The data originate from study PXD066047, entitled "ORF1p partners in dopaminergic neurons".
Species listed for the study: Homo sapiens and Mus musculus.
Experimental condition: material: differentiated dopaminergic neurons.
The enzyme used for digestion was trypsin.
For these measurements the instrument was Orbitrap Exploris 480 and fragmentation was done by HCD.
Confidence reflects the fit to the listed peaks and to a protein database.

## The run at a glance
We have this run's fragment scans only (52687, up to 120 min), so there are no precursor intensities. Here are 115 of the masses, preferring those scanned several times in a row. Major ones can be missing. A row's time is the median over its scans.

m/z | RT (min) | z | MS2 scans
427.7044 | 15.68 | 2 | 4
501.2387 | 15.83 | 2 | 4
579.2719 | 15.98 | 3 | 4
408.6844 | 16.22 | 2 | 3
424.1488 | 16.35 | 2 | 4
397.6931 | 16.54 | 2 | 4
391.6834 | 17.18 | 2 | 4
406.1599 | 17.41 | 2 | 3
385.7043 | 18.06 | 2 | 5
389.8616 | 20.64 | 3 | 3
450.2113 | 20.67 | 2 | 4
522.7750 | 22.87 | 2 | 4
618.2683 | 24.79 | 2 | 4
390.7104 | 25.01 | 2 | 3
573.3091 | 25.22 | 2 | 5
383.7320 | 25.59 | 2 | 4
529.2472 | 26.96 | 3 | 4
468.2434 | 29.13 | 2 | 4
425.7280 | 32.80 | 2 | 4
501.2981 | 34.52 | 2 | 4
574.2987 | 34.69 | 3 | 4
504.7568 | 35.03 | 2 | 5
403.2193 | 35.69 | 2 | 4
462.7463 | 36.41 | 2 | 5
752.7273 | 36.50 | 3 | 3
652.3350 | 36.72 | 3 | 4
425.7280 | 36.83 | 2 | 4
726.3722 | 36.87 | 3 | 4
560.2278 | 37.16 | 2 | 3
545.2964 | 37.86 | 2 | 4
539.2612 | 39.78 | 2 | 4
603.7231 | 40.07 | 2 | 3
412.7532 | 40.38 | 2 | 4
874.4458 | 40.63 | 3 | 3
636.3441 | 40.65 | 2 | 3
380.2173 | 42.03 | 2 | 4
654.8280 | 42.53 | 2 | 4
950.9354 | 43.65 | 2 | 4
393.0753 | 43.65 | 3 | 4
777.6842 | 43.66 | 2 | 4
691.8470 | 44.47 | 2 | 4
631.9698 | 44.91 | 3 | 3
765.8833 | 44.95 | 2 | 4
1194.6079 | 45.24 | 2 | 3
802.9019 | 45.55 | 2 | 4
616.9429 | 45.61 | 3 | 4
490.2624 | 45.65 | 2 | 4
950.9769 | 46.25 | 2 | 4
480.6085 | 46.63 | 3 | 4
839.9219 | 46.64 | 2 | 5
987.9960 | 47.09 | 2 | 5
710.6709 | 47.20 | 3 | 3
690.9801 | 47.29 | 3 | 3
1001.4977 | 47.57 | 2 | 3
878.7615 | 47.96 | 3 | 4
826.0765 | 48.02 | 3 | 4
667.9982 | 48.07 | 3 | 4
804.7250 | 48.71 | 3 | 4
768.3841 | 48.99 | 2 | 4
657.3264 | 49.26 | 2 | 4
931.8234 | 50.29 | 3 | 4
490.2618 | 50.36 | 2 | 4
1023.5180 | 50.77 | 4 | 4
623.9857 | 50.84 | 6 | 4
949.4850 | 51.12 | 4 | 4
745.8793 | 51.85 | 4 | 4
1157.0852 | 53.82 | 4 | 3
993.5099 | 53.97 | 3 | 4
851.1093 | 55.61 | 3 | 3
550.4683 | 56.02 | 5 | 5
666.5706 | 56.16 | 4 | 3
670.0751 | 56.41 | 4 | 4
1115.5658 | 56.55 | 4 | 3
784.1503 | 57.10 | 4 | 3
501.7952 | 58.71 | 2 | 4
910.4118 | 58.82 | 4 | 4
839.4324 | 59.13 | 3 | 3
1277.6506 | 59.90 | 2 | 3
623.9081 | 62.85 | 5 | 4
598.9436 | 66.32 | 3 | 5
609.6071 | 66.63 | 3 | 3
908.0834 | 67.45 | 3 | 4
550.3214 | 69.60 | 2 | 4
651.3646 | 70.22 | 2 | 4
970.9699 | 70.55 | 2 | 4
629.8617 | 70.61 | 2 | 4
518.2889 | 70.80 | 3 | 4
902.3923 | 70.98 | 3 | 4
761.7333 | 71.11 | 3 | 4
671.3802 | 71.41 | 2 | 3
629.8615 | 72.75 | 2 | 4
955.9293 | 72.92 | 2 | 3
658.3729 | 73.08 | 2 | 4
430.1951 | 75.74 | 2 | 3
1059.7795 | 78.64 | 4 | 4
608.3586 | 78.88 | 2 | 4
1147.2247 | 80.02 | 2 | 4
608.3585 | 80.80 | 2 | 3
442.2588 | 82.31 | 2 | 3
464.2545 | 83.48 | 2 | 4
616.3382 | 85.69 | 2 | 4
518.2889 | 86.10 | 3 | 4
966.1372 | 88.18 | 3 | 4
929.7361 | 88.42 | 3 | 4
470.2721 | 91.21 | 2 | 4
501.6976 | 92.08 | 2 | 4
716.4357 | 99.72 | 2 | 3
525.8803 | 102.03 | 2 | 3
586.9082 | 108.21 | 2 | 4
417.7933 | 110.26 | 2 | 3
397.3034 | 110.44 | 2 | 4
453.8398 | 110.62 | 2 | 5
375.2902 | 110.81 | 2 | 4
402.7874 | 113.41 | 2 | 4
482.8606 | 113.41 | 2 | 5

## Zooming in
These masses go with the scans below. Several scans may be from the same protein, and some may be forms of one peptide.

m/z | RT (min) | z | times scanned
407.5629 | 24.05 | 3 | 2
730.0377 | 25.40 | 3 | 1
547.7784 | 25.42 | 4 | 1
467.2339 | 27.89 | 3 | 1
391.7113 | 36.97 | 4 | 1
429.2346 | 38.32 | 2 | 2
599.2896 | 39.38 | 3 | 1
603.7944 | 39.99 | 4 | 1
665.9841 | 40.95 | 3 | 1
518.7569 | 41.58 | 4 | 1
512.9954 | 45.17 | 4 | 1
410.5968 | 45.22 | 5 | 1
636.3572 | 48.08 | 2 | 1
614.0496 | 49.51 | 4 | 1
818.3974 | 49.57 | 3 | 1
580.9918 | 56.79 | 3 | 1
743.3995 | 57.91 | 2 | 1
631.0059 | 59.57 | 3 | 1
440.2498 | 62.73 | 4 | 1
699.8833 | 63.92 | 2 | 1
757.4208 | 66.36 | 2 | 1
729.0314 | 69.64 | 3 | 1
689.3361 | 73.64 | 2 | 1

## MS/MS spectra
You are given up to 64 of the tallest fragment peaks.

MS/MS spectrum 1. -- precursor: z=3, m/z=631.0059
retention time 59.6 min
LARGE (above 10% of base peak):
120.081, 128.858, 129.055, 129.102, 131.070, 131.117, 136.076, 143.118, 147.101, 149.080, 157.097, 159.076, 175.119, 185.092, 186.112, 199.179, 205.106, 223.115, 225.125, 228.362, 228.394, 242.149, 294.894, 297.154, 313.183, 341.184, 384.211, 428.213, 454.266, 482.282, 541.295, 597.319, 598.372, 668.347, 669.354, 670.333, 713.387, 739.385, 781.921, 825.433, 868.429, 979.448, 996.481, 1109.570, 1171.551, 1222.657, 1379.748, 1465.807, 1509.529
Likeliest peptide: IQSPSGVILQEAADVHAR
Assignment confidence: 0.99
Runners-up: none close
Source protein: Desmoplakin (DSP, P15924)
Fragment annotation: 175.119 is y1+, 482.282 is y4+, 597.319 is y5+, 668.347 is y6+, 739.385 is y7+, 868.429 is y8+, 996.481 is y9+, 1109.570 is y10+, 1222.657 is y11+, 781.921 is y15++, 825.433 is y16++, 242.149 is b2+, 669.354 is b7+, 979.448 is y9-NH3+, 225.125 is b2-NH3+, 341.184 is internal-PSGV, 454.266 is internal-PSGVI

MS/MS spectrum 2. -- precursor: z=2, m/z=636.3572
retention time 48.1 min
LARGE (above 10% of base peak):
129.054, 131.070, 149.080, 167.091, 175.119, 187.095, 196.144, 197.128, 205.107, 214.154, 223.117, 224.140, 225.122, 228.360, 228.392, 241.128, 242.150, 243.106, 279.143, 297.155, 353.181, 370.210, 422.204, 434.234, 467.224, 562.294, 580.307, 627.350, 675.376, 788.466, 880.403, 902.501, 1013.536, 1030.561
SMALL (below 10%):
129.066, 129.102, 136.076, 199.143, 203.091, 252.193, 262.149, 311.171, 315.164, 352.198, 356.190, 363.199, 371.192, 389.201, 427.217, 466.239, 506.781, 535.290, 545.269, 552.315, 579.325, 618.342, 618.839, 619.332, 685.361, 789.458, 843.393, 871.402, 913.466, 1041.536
Likeliest peptide: QLQNIIQATSR
Assignment confidence: 0.99
Runners-up: none close
Source protein: Desmoplakin (DSP, P15924)
Fragment annotation: 175.119 is y1+, 262.149 is y2+, 363.199 is y3+, 434.234 is y4+, 562.294 is y5+, 675.376 is y6+, 788.466 is y7+, 902.501 is y8+, 1030.561 is y9+, 242.150 is b2+, 370.210 is b3+, 545.269 is y5-NH3+, 1013.536 is y9-NH3+, 506.781 is y9-H2O++, 224.140 is b2-H2O+, 225.122 is b2-NH3+, 352.198 is b3-H2O+, 353.181 is b3-NH3+, 466.239 is b4-H2O+, 467.224 is b4-NH3+, 579.325 is b5-H2O+, 580.307 is b5-NH3+, 214.154 is a2+, 627.350 is parent-H2O++, 356.190 is internal-LQN

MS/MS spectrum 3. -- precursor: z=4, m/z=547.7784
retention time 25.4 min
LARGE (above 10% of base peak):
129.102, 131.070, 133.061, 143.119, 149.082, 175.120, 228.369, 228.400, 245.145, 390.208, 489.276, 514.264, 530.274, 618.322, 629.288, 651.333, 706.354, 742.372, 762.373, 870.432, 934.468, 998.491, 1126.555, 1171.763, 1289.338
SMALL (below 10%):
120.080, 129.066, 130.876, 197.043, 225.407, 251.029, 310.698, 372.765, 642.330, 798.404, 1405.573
Likeliest peptide: RVEEDIQQQKATGSEVSQR
Assignment confidence: 0.99
Runners-up: none close
Source protein: Desmoplakin (DSP, P15924)
Fragment annotation: 175.120 is y1+, 390.208 is y3+, 489.276 is y4+, 245.145 is y4++, 618.322 is y5+, 762.373 is y7+, 934.468 is y9+, 514.264 is b4+, 629.288 is b5+, 742.372 is b6+, 870.432 is b7+, 998.491 is b8+, 1126.555 is b9+, 651.333 is y12-NH3++, 120.080 is b2-NH3++

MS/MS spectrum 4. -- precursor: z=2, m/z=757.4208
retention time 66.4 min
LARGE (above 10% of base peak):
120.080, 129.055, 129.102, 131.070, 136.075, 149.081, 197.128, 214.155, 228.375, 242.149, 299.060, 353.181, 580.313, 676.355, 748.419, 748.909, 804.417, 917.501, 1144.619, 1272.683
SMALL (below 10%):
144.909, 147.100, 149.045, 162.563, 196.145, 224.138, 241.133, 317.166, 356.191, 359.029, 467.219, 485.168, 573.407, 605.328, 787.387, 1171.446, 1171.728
Relative to scan 2, this peptide measures about 242.13 Da heavier. The peaks in common include that scan's b2+. Shifted by that mass: that scan's y3+ to 605.328 (y5+ here), y4+ to 676.355 (y6+ here), y5+ to 804.417 (y7+ here), y6+ to 917.501 (y8+ here), y8+ to 1144.619 (y10+ here).
Likeliest peptide: QLQNIIQATSREI
Assignment confidence: 0.99
Runners-up: none close
Source protein: Desmoplakin (DSP, P15924)
Fragment annotation: 605.328 is y5+, 676.355 is y6+, 804.417 is y7+, 917.501 is y8+, 1144.619 is y10+, 1272.683 is y11+, 242.149 is b2+, 787.387 is y7-NH3+, 224.138 is b2-H2O+, 353.181 is b3-NH3+, 467.219 is b4-NH3+, 580.313 is b5-NH3+, 214.155 is a2+, 748.419 is parent-H2O++, 748.909 is parent-NH3++, 356.191 is internal-LQN

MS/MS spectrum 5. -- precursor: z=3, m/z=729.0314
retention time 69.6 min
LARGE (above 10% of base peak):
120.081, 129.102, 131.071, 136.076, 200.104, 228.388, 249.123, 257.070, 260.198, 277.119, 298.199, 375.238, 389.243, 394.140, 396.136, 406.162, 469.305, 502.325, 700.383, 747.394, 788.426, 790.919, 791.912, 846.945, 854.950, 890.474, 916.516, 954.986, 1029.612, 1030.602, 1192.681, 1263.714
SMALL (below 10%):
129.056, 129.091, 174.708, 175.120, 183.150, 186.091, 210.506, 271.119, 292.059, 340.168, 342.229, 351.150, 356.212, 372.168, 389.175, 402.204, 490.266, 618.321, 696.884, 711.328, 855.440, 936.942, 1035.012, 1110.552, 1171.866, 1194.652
Likeliest peptide: FEEAQSTEAYLKGLQDSIR
Assignment confidence: 0.99
Runners-up: none close
Source protein: Desmoplakin (DSP, P15924)
Fragment annotation: 175.120 is y1+, 375.238 is y3+, 490.266 is y4+, 618.321 is y5+, 788.426 is y7+, 916.516 is y8+, 1029.612 is y9+, 1192.681 is y10+, 1263.714 is y11+, 696.884 is y12++, 747.394 is y13++, 790.919 is y14++, 854.950 is y15++, 890.474 is y16++, 954.986 is y17++, 277.119 is b2+, 406.162 is b3+, 249.123 is a2+, 200.104 is internal-AQ, 120.081 is imm. F, 136.076 is imm. Y

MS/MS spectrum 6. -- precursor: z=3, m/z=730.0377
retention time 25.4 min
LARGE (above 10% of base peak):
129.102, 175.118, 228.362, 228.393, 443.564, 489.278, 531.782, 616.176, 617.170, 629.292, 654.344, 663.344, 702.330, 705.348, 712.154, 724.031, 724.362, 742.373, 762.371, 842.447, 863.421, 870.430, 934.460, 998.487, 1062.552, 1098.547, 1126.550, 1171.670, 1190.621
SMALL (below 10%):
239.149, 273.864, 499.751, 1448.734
The same neutral mass as scan 3, in a different charge state and at about the same time. Shared peaks include that scan's b6+, b7+, b8+, b9+, y1+, y4+, y7+ and y9+.
Likeliest peptide: RVEEDIQQQKATGSEVSQR
Assignment confidence: 0.99
Runners-up: none close
Source protein: Desmoplakin (DSP, P15924)
Fragment annotation: 175.118 is y1+, 489.278 is y4+, 705.348 is y6+, 762.371 is y7+, 863.421 is y8+, 934.460 is y9+, 1062.552 is y10+, 531.782 is y10++, 1190.621 is y11+, 629.292 is b5+, 742.373 is b6+, 870.430 is b7+, 998.487 is b8+, 499.751 is b8++, 1126.550 is b9+, 663.344 is b11++, 239.149 is b2-NH3+, 654.344 is b11-H2O++, 1098.547 is a9+, 724.031 is parent-H2O+++, 724.362 is parent-NH3+++

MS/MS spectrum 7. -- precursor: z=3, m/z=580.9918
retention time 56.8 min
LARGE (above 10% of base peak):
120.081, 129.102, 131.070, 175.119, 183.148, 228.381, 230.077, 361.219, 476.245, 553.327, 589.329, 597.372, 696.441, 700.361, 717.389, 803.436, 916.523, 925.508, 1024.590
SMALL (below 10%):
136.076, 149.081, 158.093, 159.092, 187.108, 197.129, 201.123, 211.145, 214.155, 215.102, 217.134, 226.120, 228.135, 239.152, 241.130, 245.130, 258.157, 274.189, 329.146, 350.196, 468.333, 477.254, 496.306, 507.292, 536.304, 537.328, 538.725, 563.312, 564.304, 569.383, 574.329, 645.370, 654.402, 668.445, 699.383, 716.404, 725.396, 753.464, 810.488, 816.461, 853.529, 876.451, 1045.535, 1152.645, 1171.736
Likeliest peptide: VRLVEVGGDVQLDSVR
Assignment confidence: 0.99
Runners-up: none close
Source protein: Galectin-7 (LGALS7, P47929)
Fragment annotation: 175.119 is y1+, 274.189 is y2+, 361.219 is y3+, 476.245 is y4+, 589.329 is y5+, 717.389 is y6+, 816.461 is y7+, 1045.535 is y10+, 468.333 is b4+, 597.372 is b5+, 696.441 is b6+, 753.464 is b7+, 810.488 is b8+, 925.508 is b9+, 1024.590 is b10+, 1152.645 is b11+, 158.093 is y1-NH3+, 699.383 is y6-H2O+, 700.361 is y6-NH3+, 350.196 is y6-H2O++, 239.152 is b2-NH3+, 120.081 is b2-NH3++, 725.396 is b14-H2O++, 668.445 is a6+, 187.108 is internal-SV, 215.102 is internal-DV, 228.135 is internal-VQ, 230.077 is internal-GGD, 329.146 is internal-VGGD

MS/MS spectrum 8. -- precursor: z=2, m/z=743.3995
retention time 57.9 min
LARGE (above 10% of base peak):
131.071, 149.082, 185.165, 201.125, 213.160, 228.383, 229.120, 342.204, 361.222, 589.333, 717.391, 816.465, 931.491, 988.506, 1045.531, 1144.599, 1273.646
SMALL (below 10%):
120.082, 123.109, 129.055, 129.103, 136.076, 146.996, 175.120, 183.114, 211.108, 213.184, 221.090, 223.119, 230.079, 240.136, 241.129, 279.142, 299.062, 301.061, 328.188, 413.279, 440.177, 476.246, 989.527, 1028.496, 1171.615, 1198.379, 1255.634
Relative to scan 7, this peptide measures about 255.17 Da lighter. The peaks in common include scan 7's y1+, y3+, y4+, y5+, y6+, y7+ and y10+. Shifted by that mass: scan 7's b4+ to 213.160 (b2+ here), b5+ to 342.204 (b3+ here).
Likeliest peptide: LVEVGGDVQLDSVR
Assignment confidence: 0.99
Runners-up: none close
Source protein: Galectin-7 (LGALS7, P47929)
Fragment annotation: 175.120 is y1+, 361.222 is y3+, 476.246 is y4+, 589.333 is y5+, 717.391 is y6+, 816.465 is y7+, 931.491 is y8+, 988.506 is y9+, 1045.531 is y10+, 1144.599 is y11+, 1273.646 is y12+, 213.160 is b2+, 342.204 is b3+, 1028.496 is y10-NH3+, 1255.634 is y12-H2O+, 185.165 is a2+, 201.125 is internal-VE-CO, 211.108 is internal-VE-H2O, 229.120 is internal-VE, 230.079 is internal-GGD, 328.188 is internal-VEV

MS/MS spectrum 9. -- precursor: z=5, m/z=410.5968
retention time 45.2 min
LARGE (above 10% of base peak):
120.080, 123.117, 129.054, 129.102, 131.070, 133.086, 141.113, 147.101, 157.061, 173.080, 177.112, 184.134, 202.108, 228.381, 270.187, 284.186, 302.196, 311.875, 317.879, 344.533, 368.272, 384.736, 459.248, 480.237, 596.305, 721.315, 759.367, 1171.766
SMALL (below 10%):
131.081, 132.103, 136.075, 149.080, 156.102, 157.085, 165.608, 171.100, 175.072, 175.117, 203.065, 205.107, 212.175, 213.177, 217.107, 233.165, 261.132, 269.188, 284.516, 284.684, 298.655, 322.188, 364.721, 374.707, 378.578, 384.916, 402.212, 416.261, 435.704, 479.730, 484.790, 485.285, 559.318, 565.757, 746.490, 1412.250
Likeliest peptide: SDDGFKAVVGDAQYHHFR
Assignment confidence: 0.99
Runners-up: none close
Source protein: Galectin-7 (LGALS7, P47929)
Fragment annotation: 175.117 is y1+, 322.188 is y2+, 459.248 is y3+, 596.305 is y4+, 298.655 is y4++, 759.367 is y5+, 479.730 is y7++, 565.757 is y9++, 203.065 is b2+, 721.315 is b7+, 435.704 is y6-NH3++, 175.072 is a2+, 120.080 is imm. F, 136.075 is imm. Y

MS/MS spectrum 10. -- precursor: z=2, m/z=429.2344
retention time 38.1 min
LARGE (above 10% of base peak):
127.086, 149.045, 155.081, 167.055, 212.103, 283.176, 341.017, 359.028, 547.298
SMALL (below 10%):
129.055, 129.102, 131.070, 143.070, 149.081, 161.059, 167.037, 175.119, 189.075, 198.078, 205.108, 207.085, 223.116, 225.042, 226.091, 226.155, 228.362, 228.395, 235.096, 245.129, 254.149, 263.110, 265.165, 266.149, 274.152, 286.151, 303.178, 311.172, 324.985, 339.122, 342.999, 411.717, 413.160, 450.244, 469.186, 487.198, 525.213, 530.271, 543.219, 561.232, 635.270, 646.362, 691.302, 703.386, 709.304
Likeliest peptide: GPGVPFQR
Assignment confidence: 0.99
Runners-up: none close
Source protein: Galectin-7 (LGALS7, P47929)
Fragment annotation: 175.119 is y1+, 303.178 is y2+, 450.244 is y3+, 547.298 is y4+, 274.152 is y4++, 646.362 is y5+, 703.386 is y6+, 155.081 is b2+, 212.103 is b3+, 311.172 is b4+, 286.151 is y2-NH3+, 530.271 is y4-NH3+, 127.086 is a2+, 283.176 is a4+, 254.149 is internal-PGV

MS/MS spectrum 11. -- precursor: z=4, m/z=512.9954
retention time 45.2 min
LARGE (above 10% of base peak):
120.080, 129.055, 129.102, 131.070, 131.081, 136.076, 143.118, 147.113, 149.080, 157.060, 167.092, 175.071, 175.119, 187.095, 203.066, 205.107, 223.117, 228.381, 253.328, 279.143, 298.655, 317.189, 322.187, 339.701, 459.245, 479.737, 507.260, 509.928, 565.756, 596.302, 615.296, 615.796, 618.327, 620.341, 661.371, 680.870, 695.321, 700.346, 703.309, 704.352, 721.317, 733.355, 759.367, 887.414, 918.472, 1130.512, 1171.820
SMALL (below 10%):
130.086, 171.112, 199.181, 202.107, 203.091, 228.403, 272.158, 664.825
Same neutral mass as scan 9, at another charge and at about the same time. The peaks in common include that scan's y1+, y2+, y3+, y4+, y4++, y5+, y7++ and y9++.
Likeliest peptide: SDDGFKAVVGDAQYHHFR
Assignment confidence: 0.99
Runners-up: none close
Source protein: Galectin-7 (LGALS7, P47929)
Fragment annotation: 175.119 is y1+, 322.187 is y2+, 459.245 is y3+, 596.302 is y4+, 298.655 is y4++, 759.367 is y5+, 887.414 is y6+, 479.737 is y7++, 1130.512 is y9+, 565.756 is y9++, 615.296 is y10++, 664.825 is y11++, 700.346 is y12++, 509.928 is y13+++, 203.066 is b2+, 721.317 is b7+, 703.309 is b7-H2O+, 175.071 is a2+, 143.118 is internal-AV-CO, 171.112 is internal-AV, 120.080 is imm. F, 136.076 is imm. Y, 615.796 is y10++ M+1

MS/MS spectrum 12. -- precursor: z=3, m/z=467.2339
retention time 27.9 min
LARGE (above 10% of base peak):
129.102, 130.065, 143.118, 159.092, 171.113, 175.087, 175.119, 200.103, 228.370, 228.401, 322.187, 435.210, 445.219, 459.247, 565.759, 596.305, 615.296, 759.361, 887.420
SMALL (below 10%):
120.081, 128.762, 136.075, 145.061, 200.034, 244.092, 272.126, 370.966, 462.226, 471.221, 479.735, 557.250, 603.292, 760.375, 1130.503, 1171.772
Relative to scan 9, this peptide measures about 649.27 Da lighter. The peaks in common include scan 9's y1+, y2+, y3+, y4+, y5+, y7++ and y9++.
Likeliest peptide: AVVGDAQYHHFR
Assignment confidence: 0.99
Runners-up: none close
Source protein: Galectin-7 (LGALS7, P47929)
Fragment annotation: 175.119 is y1+, 322.187 is y2+, 459.247 is y3+, 596.305 is y4+, 759.361 is y5+, 887.420 is y6+, 479.735 is y7++, 1130.503 is y9+, 565.759 is y9++, 615.296 is y10++, 171.113 is b2+, 471.221 is b9++, 557.250 is y9-NH3++, 462.226 is b9-H2O++, 143.118 is a2+, 200.103 is internal-AQ, 244.092 is internal-GDA, 272.126 is internal-VGD, 120.081 is imm. F, 136.075 is imm. Y

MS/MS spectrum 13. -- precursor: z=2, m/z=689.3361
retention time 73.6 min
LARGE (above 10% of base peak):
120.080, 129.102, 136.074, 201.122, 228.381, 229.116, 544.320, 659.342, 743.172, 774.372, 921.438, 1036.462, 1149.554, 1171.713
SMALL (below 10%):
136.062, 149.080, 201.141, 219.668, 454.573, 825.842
Likeliest peptide: DLIDFDDRQQI
Assignment confidence: 0.99
Runners-up: none close
Source protein: Desmoplakin (DSP, P15924)
Fragment annotation: 544.320 is y4+, 659.342 is y5+, 774.372 is y6+, 921.438 is y7+, 1036.462 is y8+, 1149.554 is y9+, 229.116 is b2+, 201.122 is a2+, 120.080 is imm. F

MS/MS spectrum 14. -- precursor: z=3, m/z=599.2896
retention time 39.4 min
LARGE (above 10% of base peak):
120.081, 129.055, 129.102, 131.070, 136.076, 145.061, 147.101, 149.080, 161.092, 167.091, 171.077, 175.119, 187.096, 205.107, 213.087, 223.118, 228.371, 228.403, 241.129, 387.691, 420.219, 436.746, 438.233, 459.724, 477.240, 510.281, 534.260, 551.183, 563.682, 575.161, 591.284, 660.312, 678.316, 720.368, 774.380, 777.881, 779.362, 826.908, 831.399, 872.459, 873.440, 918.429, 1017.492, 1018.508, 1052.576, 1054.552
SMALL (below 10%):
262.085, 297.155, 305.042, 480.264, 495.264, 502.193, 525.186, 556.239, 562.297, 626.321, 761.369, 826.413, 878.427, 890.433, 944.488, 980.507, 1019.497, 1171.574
Likeliest peptide: SGPDLRYEVTSGGGGTSR
Assignment confidence: 0.99
Runners-up: none close
Source protein: Desmoplakin (DSP, P15924)
Fragment annotation: 175.119 is y1+, 420.219 is y4+, 477.240 is y5+, 534.260 is y6+, 591.284 is y7+, 678.316 is y8+, 779.362 is y9+, 878.427 is y10+, 720.368 is y14++, 777.881 is y15++, 826.413 is y16++, 145.061 is b2+, 626.321 is b6+, 918.429 is b8+, 459.724 is b8++, 1017.492 is b9+, 660.312 is b13++, 890.433 is a8+, 562.297 is internal-LRYE, 774.380 is internal-PDLRYE, 136.076 is imm. Y, 826.908 is y16++ M+1

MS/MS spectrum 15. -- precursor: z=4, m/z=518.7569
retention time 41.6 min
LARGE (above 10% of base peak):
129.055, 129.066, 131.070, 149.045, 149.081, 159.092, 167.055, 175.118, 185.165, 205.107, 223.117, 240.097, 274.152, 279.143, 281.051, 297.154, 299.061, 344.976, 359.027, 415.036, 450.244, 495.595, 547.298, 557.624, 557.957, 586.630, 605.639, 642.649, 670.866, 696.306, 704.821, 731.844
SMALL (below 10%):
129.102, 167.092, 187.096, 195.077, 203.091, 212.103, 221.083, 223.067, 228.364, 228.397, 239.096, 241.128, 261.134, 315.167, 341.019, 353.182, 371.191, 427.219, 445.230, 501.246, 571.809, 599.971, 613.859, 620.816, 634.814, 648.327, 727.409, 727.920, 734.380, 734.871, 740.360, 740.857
Against scan 10, the neutral mass is about 1214.54 Da heavier. The peaks in common include that scan's y1+, y3+, y4+ and y4++.
Likeliest peptide: EQGSWGREERGPGVPFQR
Assignment confidence: 0.99
Runners-up: none close
Source protein: Galectin-7 (LGALS7, P47929)
Fragment annotation: 175.118 is y1+, 450.244 is y3+, 547.298 is y4+, 274.152 is y4++, 571.809 is y10++, 495.595 is y13+++, 557.624 is y14+++, 586.630 is y15+++, 605.639 is y16+++, 648.327 is y17+++, 734.380 is y13-NH3++, 240.097 is b2-H2O+, 704.821 is b13-H2O++, 212.103 is internal-GPG, 159.092 is imm. W, 557.957 is y14+++ M+1

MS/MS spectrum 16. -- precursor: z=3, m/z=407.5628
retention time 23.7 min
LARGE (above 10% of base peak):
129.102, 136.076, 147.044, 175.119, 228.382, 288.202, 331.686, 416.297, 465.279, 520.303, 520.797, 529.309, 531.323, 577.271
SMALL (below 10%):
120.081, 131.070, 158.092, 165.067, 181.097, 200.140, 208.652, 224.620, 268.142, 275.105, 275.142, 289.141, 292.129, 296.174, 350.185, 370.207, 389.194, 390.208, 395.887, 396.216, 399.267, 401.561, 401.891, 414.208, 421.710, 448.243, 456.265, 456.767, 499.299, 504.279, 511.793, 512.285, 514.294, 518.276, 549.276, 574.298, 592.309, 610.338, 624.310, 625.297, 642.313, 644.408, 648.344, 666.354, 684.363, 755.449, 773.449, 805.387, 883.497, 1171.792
Likeliest peptide: YQREIDKLR
Assignment confidence: 0.99
Runners-up: none close
Source protein: Desmoplakin (DSP, P15924)
Fragment annotation: 175.119 is y1+, 288.202 is y2+, 416.297 is y3+, 208.652 is y3++, 531.323 is y4+, 644.408 is y5+, 773.449 is y6+, 465.279 is y7++, 529.309 is y8++, 292.129 is b2+, 224.620 is b3++, 577.271 is b4+, 289.141 is b4++, 805.387 is b6+, 158.092 is y1-NH3+, 399.267 is y3-NH3+, 200.140 is y3-NH3++, 514.294 is y4-NH3+, 456.767 is y7-NH3++, 520.303 is y8-H2O++, 520.797 is y8-NH3++, 275.105 is b2-NH3+, 549.276 is a4+, 401.561 is parent-H2O+++, 401.891 is parent-NH3+++, 414.208 is internal-QRE, 136.076 is imm. Y

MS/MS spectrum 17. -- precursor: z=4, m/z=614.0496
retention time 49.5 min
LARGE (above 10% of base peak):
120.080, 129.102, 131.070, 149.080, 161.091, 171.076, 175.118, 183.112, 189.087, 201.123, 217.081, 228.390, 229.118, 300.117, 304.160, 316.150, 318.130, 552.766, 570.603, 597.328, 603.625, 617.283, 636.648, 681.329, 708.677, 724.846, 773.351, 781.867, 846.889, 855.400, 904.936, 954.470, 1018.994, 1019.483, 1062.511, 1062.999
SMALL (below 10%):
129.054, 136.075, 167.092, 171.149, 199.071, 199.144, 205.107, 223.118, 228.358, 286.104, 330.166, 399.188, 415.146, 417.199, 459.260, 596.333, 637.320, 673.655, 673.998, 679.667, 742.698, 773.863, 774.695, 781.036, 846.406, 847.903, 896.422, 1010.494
Likeliest peptide: LDTSEVVFNSKEQGSWGREER
Assignment confidence: 0.99
Runners-up: none close
Source protein: Galectin-7 (LGALS7, P47929)
Fragment annotation: 175.118 is y1+, 304.160 is y2+, 552.766 is y9++, 617.283 is y10++, 681.329 is y11++, 724.846 is y12++, 781.867 is y13++, 855.400 is y14++, 570.603 is y14+++, 904.936 is y15++, 603.625 is y15+++, 954.470 is y16++, 636.648 is y16+++, 1018.994 is y17++, 679.667 is y17+++, 1062.511 is y18++, 708.677 is y18+++, 229.118 is b2+, 330.166 is b3+, 417.199 is b4+, 773.351 is y13-NH3++, 846.406 is y14-H2O++, 846.889 is y14-NH3++, 896.422 is y15-NH3++, 399.188 is b4-H2O+, 201.123 is a2+, 161.091 is internal-TS-CO, 171.076 is internal-TS-H2O, 171.149 is internal-VV-CO, 189.087 is internal-TS, 199.071 is internal-DT-H2O, 199.144 is internal-VV, 217.081 is internal-DT, 300.117 is internal-TSE-H2O, 316.150 is internal-SEV, 318.130 is internal-TSE, 120.080 is imm. F

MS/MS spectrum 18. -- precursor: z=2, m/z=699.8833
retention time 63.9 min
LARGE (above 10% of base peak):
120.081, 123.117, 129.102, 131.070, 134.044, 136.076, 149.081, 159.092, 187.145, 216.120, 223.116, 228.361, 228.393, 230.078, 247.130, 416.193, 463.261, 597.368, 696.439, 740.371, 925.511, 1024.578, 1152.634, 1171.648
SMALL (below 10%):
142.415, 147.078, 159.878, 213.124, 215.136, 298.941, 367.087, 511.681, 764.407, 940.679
Relative to scan 7, the neutral mass is about 342.20 Da lighter. Recurring here: scan 7's b5+, b6+, b9+, b10+ and b11+. Shifted by that mass: scan 7's y4+ to 134.044 (y1+ here), y5+ to 247.130 (y2+ here).
Likeliest peptide: VRLVEVGGDVQLD
Assignment confidence: 0.99
Runners-up: none close
Source protein: Galectin-7 (LGALS7, P47929)
Fragment annotation: 134.044 is y1+, 247.130 is y2+, 597.368 is b5+, 696.439 is b6+, 925.511 is b9+, 463.261 is b9++, 1024.578 is b10+, 1152.634 is b11+, 230.078 is internal-GGD

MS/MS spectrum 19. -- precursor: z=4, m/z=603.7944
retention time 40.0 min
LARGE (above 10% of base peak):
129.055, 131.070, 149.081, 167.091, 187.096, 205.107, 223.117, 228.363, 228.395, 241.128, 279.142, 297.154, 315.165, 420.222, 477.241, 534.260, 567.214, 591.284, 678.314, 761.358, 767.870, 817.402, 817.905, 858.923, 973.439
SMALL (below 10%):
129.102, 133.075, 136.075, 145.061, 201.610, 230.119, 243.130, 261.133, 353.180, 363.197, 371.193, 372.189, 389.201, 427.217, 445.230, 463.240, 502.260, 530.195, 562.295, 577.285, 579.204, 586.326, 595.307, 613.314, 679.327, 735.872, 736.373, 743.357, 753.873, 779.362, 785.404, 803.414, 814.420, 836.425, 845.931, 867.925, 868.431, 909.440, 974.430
Against scan 14, this peptide measures about 616.30 Da heavier. The peaks in common include that scan's y4+, y5+, y6+, y7+, y8+ and y9+. Moved by the same mass, divided by the ion's charge: scan 14's b2+ to 761.358 (b7+ here), b8++ to 767.870 (b13++ here).
Likeliest peptide: M[Oxidation]IRAESGPDLRYEVTSGGGGTSR
Assignment confidence: 0.90
Runners-up: none close
Source protein: Desmoplakin (DSP, P15924)
Fragment annotation: 363.197 is y3+, 420.222 is y4+, 477.241 is y5+, 534.260 is y6+, 591.284 is y7+, 678.314 is y8+, 779.362 is y9+, 761.358 is b7+, 973.439 is b9+, 767.870 is b13++, 817.402 is b14++, 867.925 is b15++, 201.610 is y4-H2O++, 230.119 is y5-H2O++, 909.440 is b9-CH4SO+, 858.923 is b15-H2O++, 562.295 is internal-LRYE, 136.075 is imm. Y, 817.905 is b14++ M+1, 868.431 is b15++ M+1

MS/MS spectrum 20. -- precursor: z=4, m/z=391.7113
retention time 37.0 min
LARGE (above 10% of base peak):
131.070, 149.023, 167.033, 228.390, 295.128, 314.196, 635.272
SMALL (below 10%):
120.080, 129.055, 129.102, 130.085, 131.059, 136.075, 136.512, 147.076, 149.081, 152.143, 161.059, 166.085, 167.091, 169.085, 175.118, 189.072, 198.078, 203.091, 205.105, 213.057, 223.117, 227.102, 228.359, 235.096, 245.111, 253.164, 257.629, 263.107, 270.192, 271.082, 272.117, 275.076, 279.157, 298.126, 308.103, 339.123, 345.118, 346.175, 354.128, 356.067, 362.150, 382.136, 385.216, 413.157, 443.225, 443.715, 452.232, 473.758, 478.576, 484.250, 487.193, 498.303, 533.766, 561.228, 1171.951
Likeliest peptide: LRIDYERVSQER
Assignment confidence: 0.90
Runners-up: none close
Source protein: Desmoplakin (DSP, P15924)
Fragment annotation: 175.118 is y1+, 452.232 is y7++, 533.766 is y8++, 484.250 is y11+++, 270.192 is b2+, 498.303 is b4+, 473.758 is b7++, 443.225 is y7-H2O++, 253.164 is b2-NH3+, 136.075 is imm. Y

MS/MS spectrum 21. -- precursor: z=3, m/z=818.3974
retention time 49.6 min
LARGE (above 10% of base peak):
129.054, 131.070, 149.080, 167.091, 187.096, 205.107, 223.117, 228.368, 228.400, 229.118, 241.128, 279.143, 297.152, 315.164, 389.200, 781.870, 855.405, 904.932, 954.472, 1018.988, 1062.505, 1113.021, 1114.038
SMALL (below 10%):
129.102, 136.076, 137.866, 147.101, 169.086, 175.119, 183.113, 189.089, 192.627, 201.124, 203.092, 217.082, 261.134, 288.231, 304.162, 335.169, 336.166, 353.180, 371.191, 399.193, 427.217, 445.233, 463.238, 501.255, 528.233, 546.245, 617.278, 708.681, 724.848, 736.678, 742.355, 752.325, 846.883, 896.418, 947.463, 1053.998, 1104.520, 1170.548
Same neutral mass as scan 17, in a different charge state and at about the same time. The peaks in common include scan 17's y10++, y12++, y13++, y14++, y15++, y16++, y17++ and y18++.
Likeliest peptide: LDTSEVVFNSKEQGSWGREER
Assignment confidence: 0.99
Runners-up: none close
Source protein: Galectin-7 (LGALS7, P47929)
Fragment annotation: 175.119 is y1+, 304.162 is y2+, 1104.520 is y9+, 617.278 is y10++, 724.848 is y12++, 781.870 is y13++, 855.405 is y14++, 904.932 is y15++, 954.472 is y16++, 1018.988 is y17++, 1062.505 is y18++, 1113.021 is y19++, 742.355 is y19+++, 1170.548 is y20++, 229.118 is b2+, 546.245 is b5+, 846.883 is y14-NH3++, 896.418 is y15-NH3++, 1053.998 is y18-NH3++, 399.193 is b4-H2O+, 528.233 is b5-H2O+, 201.124 is a2+

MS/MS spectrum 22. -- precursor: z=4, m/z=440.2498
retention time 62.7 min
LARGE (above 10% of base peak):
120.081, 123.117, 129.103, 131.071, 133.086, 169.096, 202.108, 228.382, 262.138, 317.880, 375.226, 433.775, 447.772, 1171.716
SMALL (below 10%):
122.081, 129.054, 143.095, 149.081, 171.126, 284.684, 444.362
Likeliest peptide: KGLKEGIPALDNFLDK
Assignment confidence: 0.60
Runners-up: none close
Source protein: Elongation factor 2 (EEF2, P13639), if the peptide is right
Fragment annotation: 262.138 is y2+, 375.226 is y3+, 447.772 is b9++, 129.103 is y1-H2O+, 169.096 is b2-NH3+, 120.081 is imm. F

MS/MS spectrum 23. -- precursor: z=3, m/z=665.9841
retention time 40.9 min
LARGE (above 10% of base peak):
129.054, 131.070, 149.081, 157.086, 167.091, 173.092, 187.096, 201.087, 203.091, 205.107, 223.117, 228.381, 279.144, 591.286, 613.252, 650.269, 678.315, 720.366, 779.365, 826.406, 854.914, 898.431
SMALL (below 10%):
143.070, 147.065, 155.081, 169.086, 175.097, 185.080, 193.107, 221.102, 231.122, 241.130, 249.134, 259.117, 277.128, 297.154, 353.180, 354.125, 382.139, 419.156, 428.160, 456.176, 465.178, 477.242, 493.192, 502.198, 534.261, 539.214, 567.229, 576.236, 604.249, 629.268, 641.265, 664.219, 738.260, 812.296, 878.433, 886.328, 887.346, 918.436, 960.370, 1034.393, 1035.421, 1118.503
Compared with scan 14, the neutral mass is about 200.08 Da heavier. Shared peaks include scan 14's y5+, y6+, y7+, y8+, y9+, y10+ and y14++. Shifted by that mass: that scan's b6+ to 826.406 (b8+ here), b8+ to 1118.503 (b10+ here).
Likeliest peptide: AESGPDLRYEVTSGGGGTSR
Assignment confidence: 0.99
Runners-up: none close
Source protein: Desmoplakin (DSP, P15924)
Fragment annotation: 477.242 is y5+, 534.261 is y6+, 591.286 is y7+, 678.315 is y8+, 779.365 is y9+, 878.433 is y10+, 720.366 is y14++, 854.914 is y17++, 898.431 is y18++, 201.087 is b2+, 826.406 is b8+, 1118.503 is b10+, 539.214 is b6-H2O+, 173.092 is a2+

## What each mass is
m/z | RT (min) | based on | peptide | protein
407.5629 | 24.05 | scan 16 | YQREIDKLR | DSP
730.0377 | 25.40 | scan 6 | RVEEDIQQQKATGSEVSQR | DSP
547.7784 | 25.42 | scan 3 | RVEEDIQQQKATGSEVSQR | DSP
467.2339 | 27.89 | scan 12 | AVVGDAQYHHFR | LGALS7
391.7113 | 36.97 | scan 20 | LRIDYERVSQER | DSP
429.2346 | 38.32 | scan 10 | GPGVPFQR | LGALS7
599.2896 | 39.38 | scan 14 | SGPDLRYEVTSGGGGTSR | DSP
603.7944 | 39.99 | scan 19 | M[Oxidation]IRAESGPDLRYEVTSGGGGTSR | DSP
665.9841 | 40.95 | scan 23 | AESGPDLRYEVTSGGGGTSR | DSP
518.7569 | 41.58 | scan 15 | EQGSWGREERGPGVPFQR | LGALS7
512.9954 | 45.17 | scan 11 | SDDGFKAVVGDAQYHHFR | LGALS7
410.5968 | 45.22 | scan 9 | SDDGFKAVVGDAQYHHFR | LGALS7
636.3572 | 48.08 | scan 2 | QLQNIIQATSR | DSP
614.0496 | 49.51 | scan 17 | LDTSEVVFNSKEQGSWGREER | LGALS7
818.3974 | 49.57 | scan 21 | LDTSEVVFNSKEQGSWGREER | LGALS7
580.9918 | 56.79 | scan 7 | VRLVEVGGDVQLDSVR | LGALS7
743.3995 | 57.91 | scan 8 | LVEVGGDVQLDSVR | LGALS7
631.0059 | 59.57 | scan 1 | IQSPSGVILQEAADVHAR | DSP
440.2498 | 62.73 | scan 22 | KGLKEGIPALDNFLDK (uncertain) | EEF2, if the peptide is right
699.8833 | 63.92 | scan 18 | VRLVEVGGDVQLD | LGALS7
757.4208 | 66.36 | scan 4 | QLQNIIQATSREI | DSP
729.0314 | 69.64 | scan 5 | FEEAQSTEAYLKGLQDSIR | DSP
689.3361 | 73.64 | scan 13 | DLIDFDDRQQI | DSP

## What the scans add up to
- Scans 1, 2, 3, 4, 5, 6, 13, 14, 16, 19, 20 and 23: 11 peptides of Desmoplakin (DSP, P15924). These scans cover residues 17-39, 271-283, 382-400, 985-1002, 1425-1443, 1538-1549, 1935-1943 and 2076-2086 of its 2871 residues.
- Scans 7, 8, 9, 10, 11, 12, 15, 17, 18 and 21: 8 peptides of Galectin-7 (LGALS7, P47929). These scans cover residues 55-83, 94-111 and 119-134 of its 136 residues.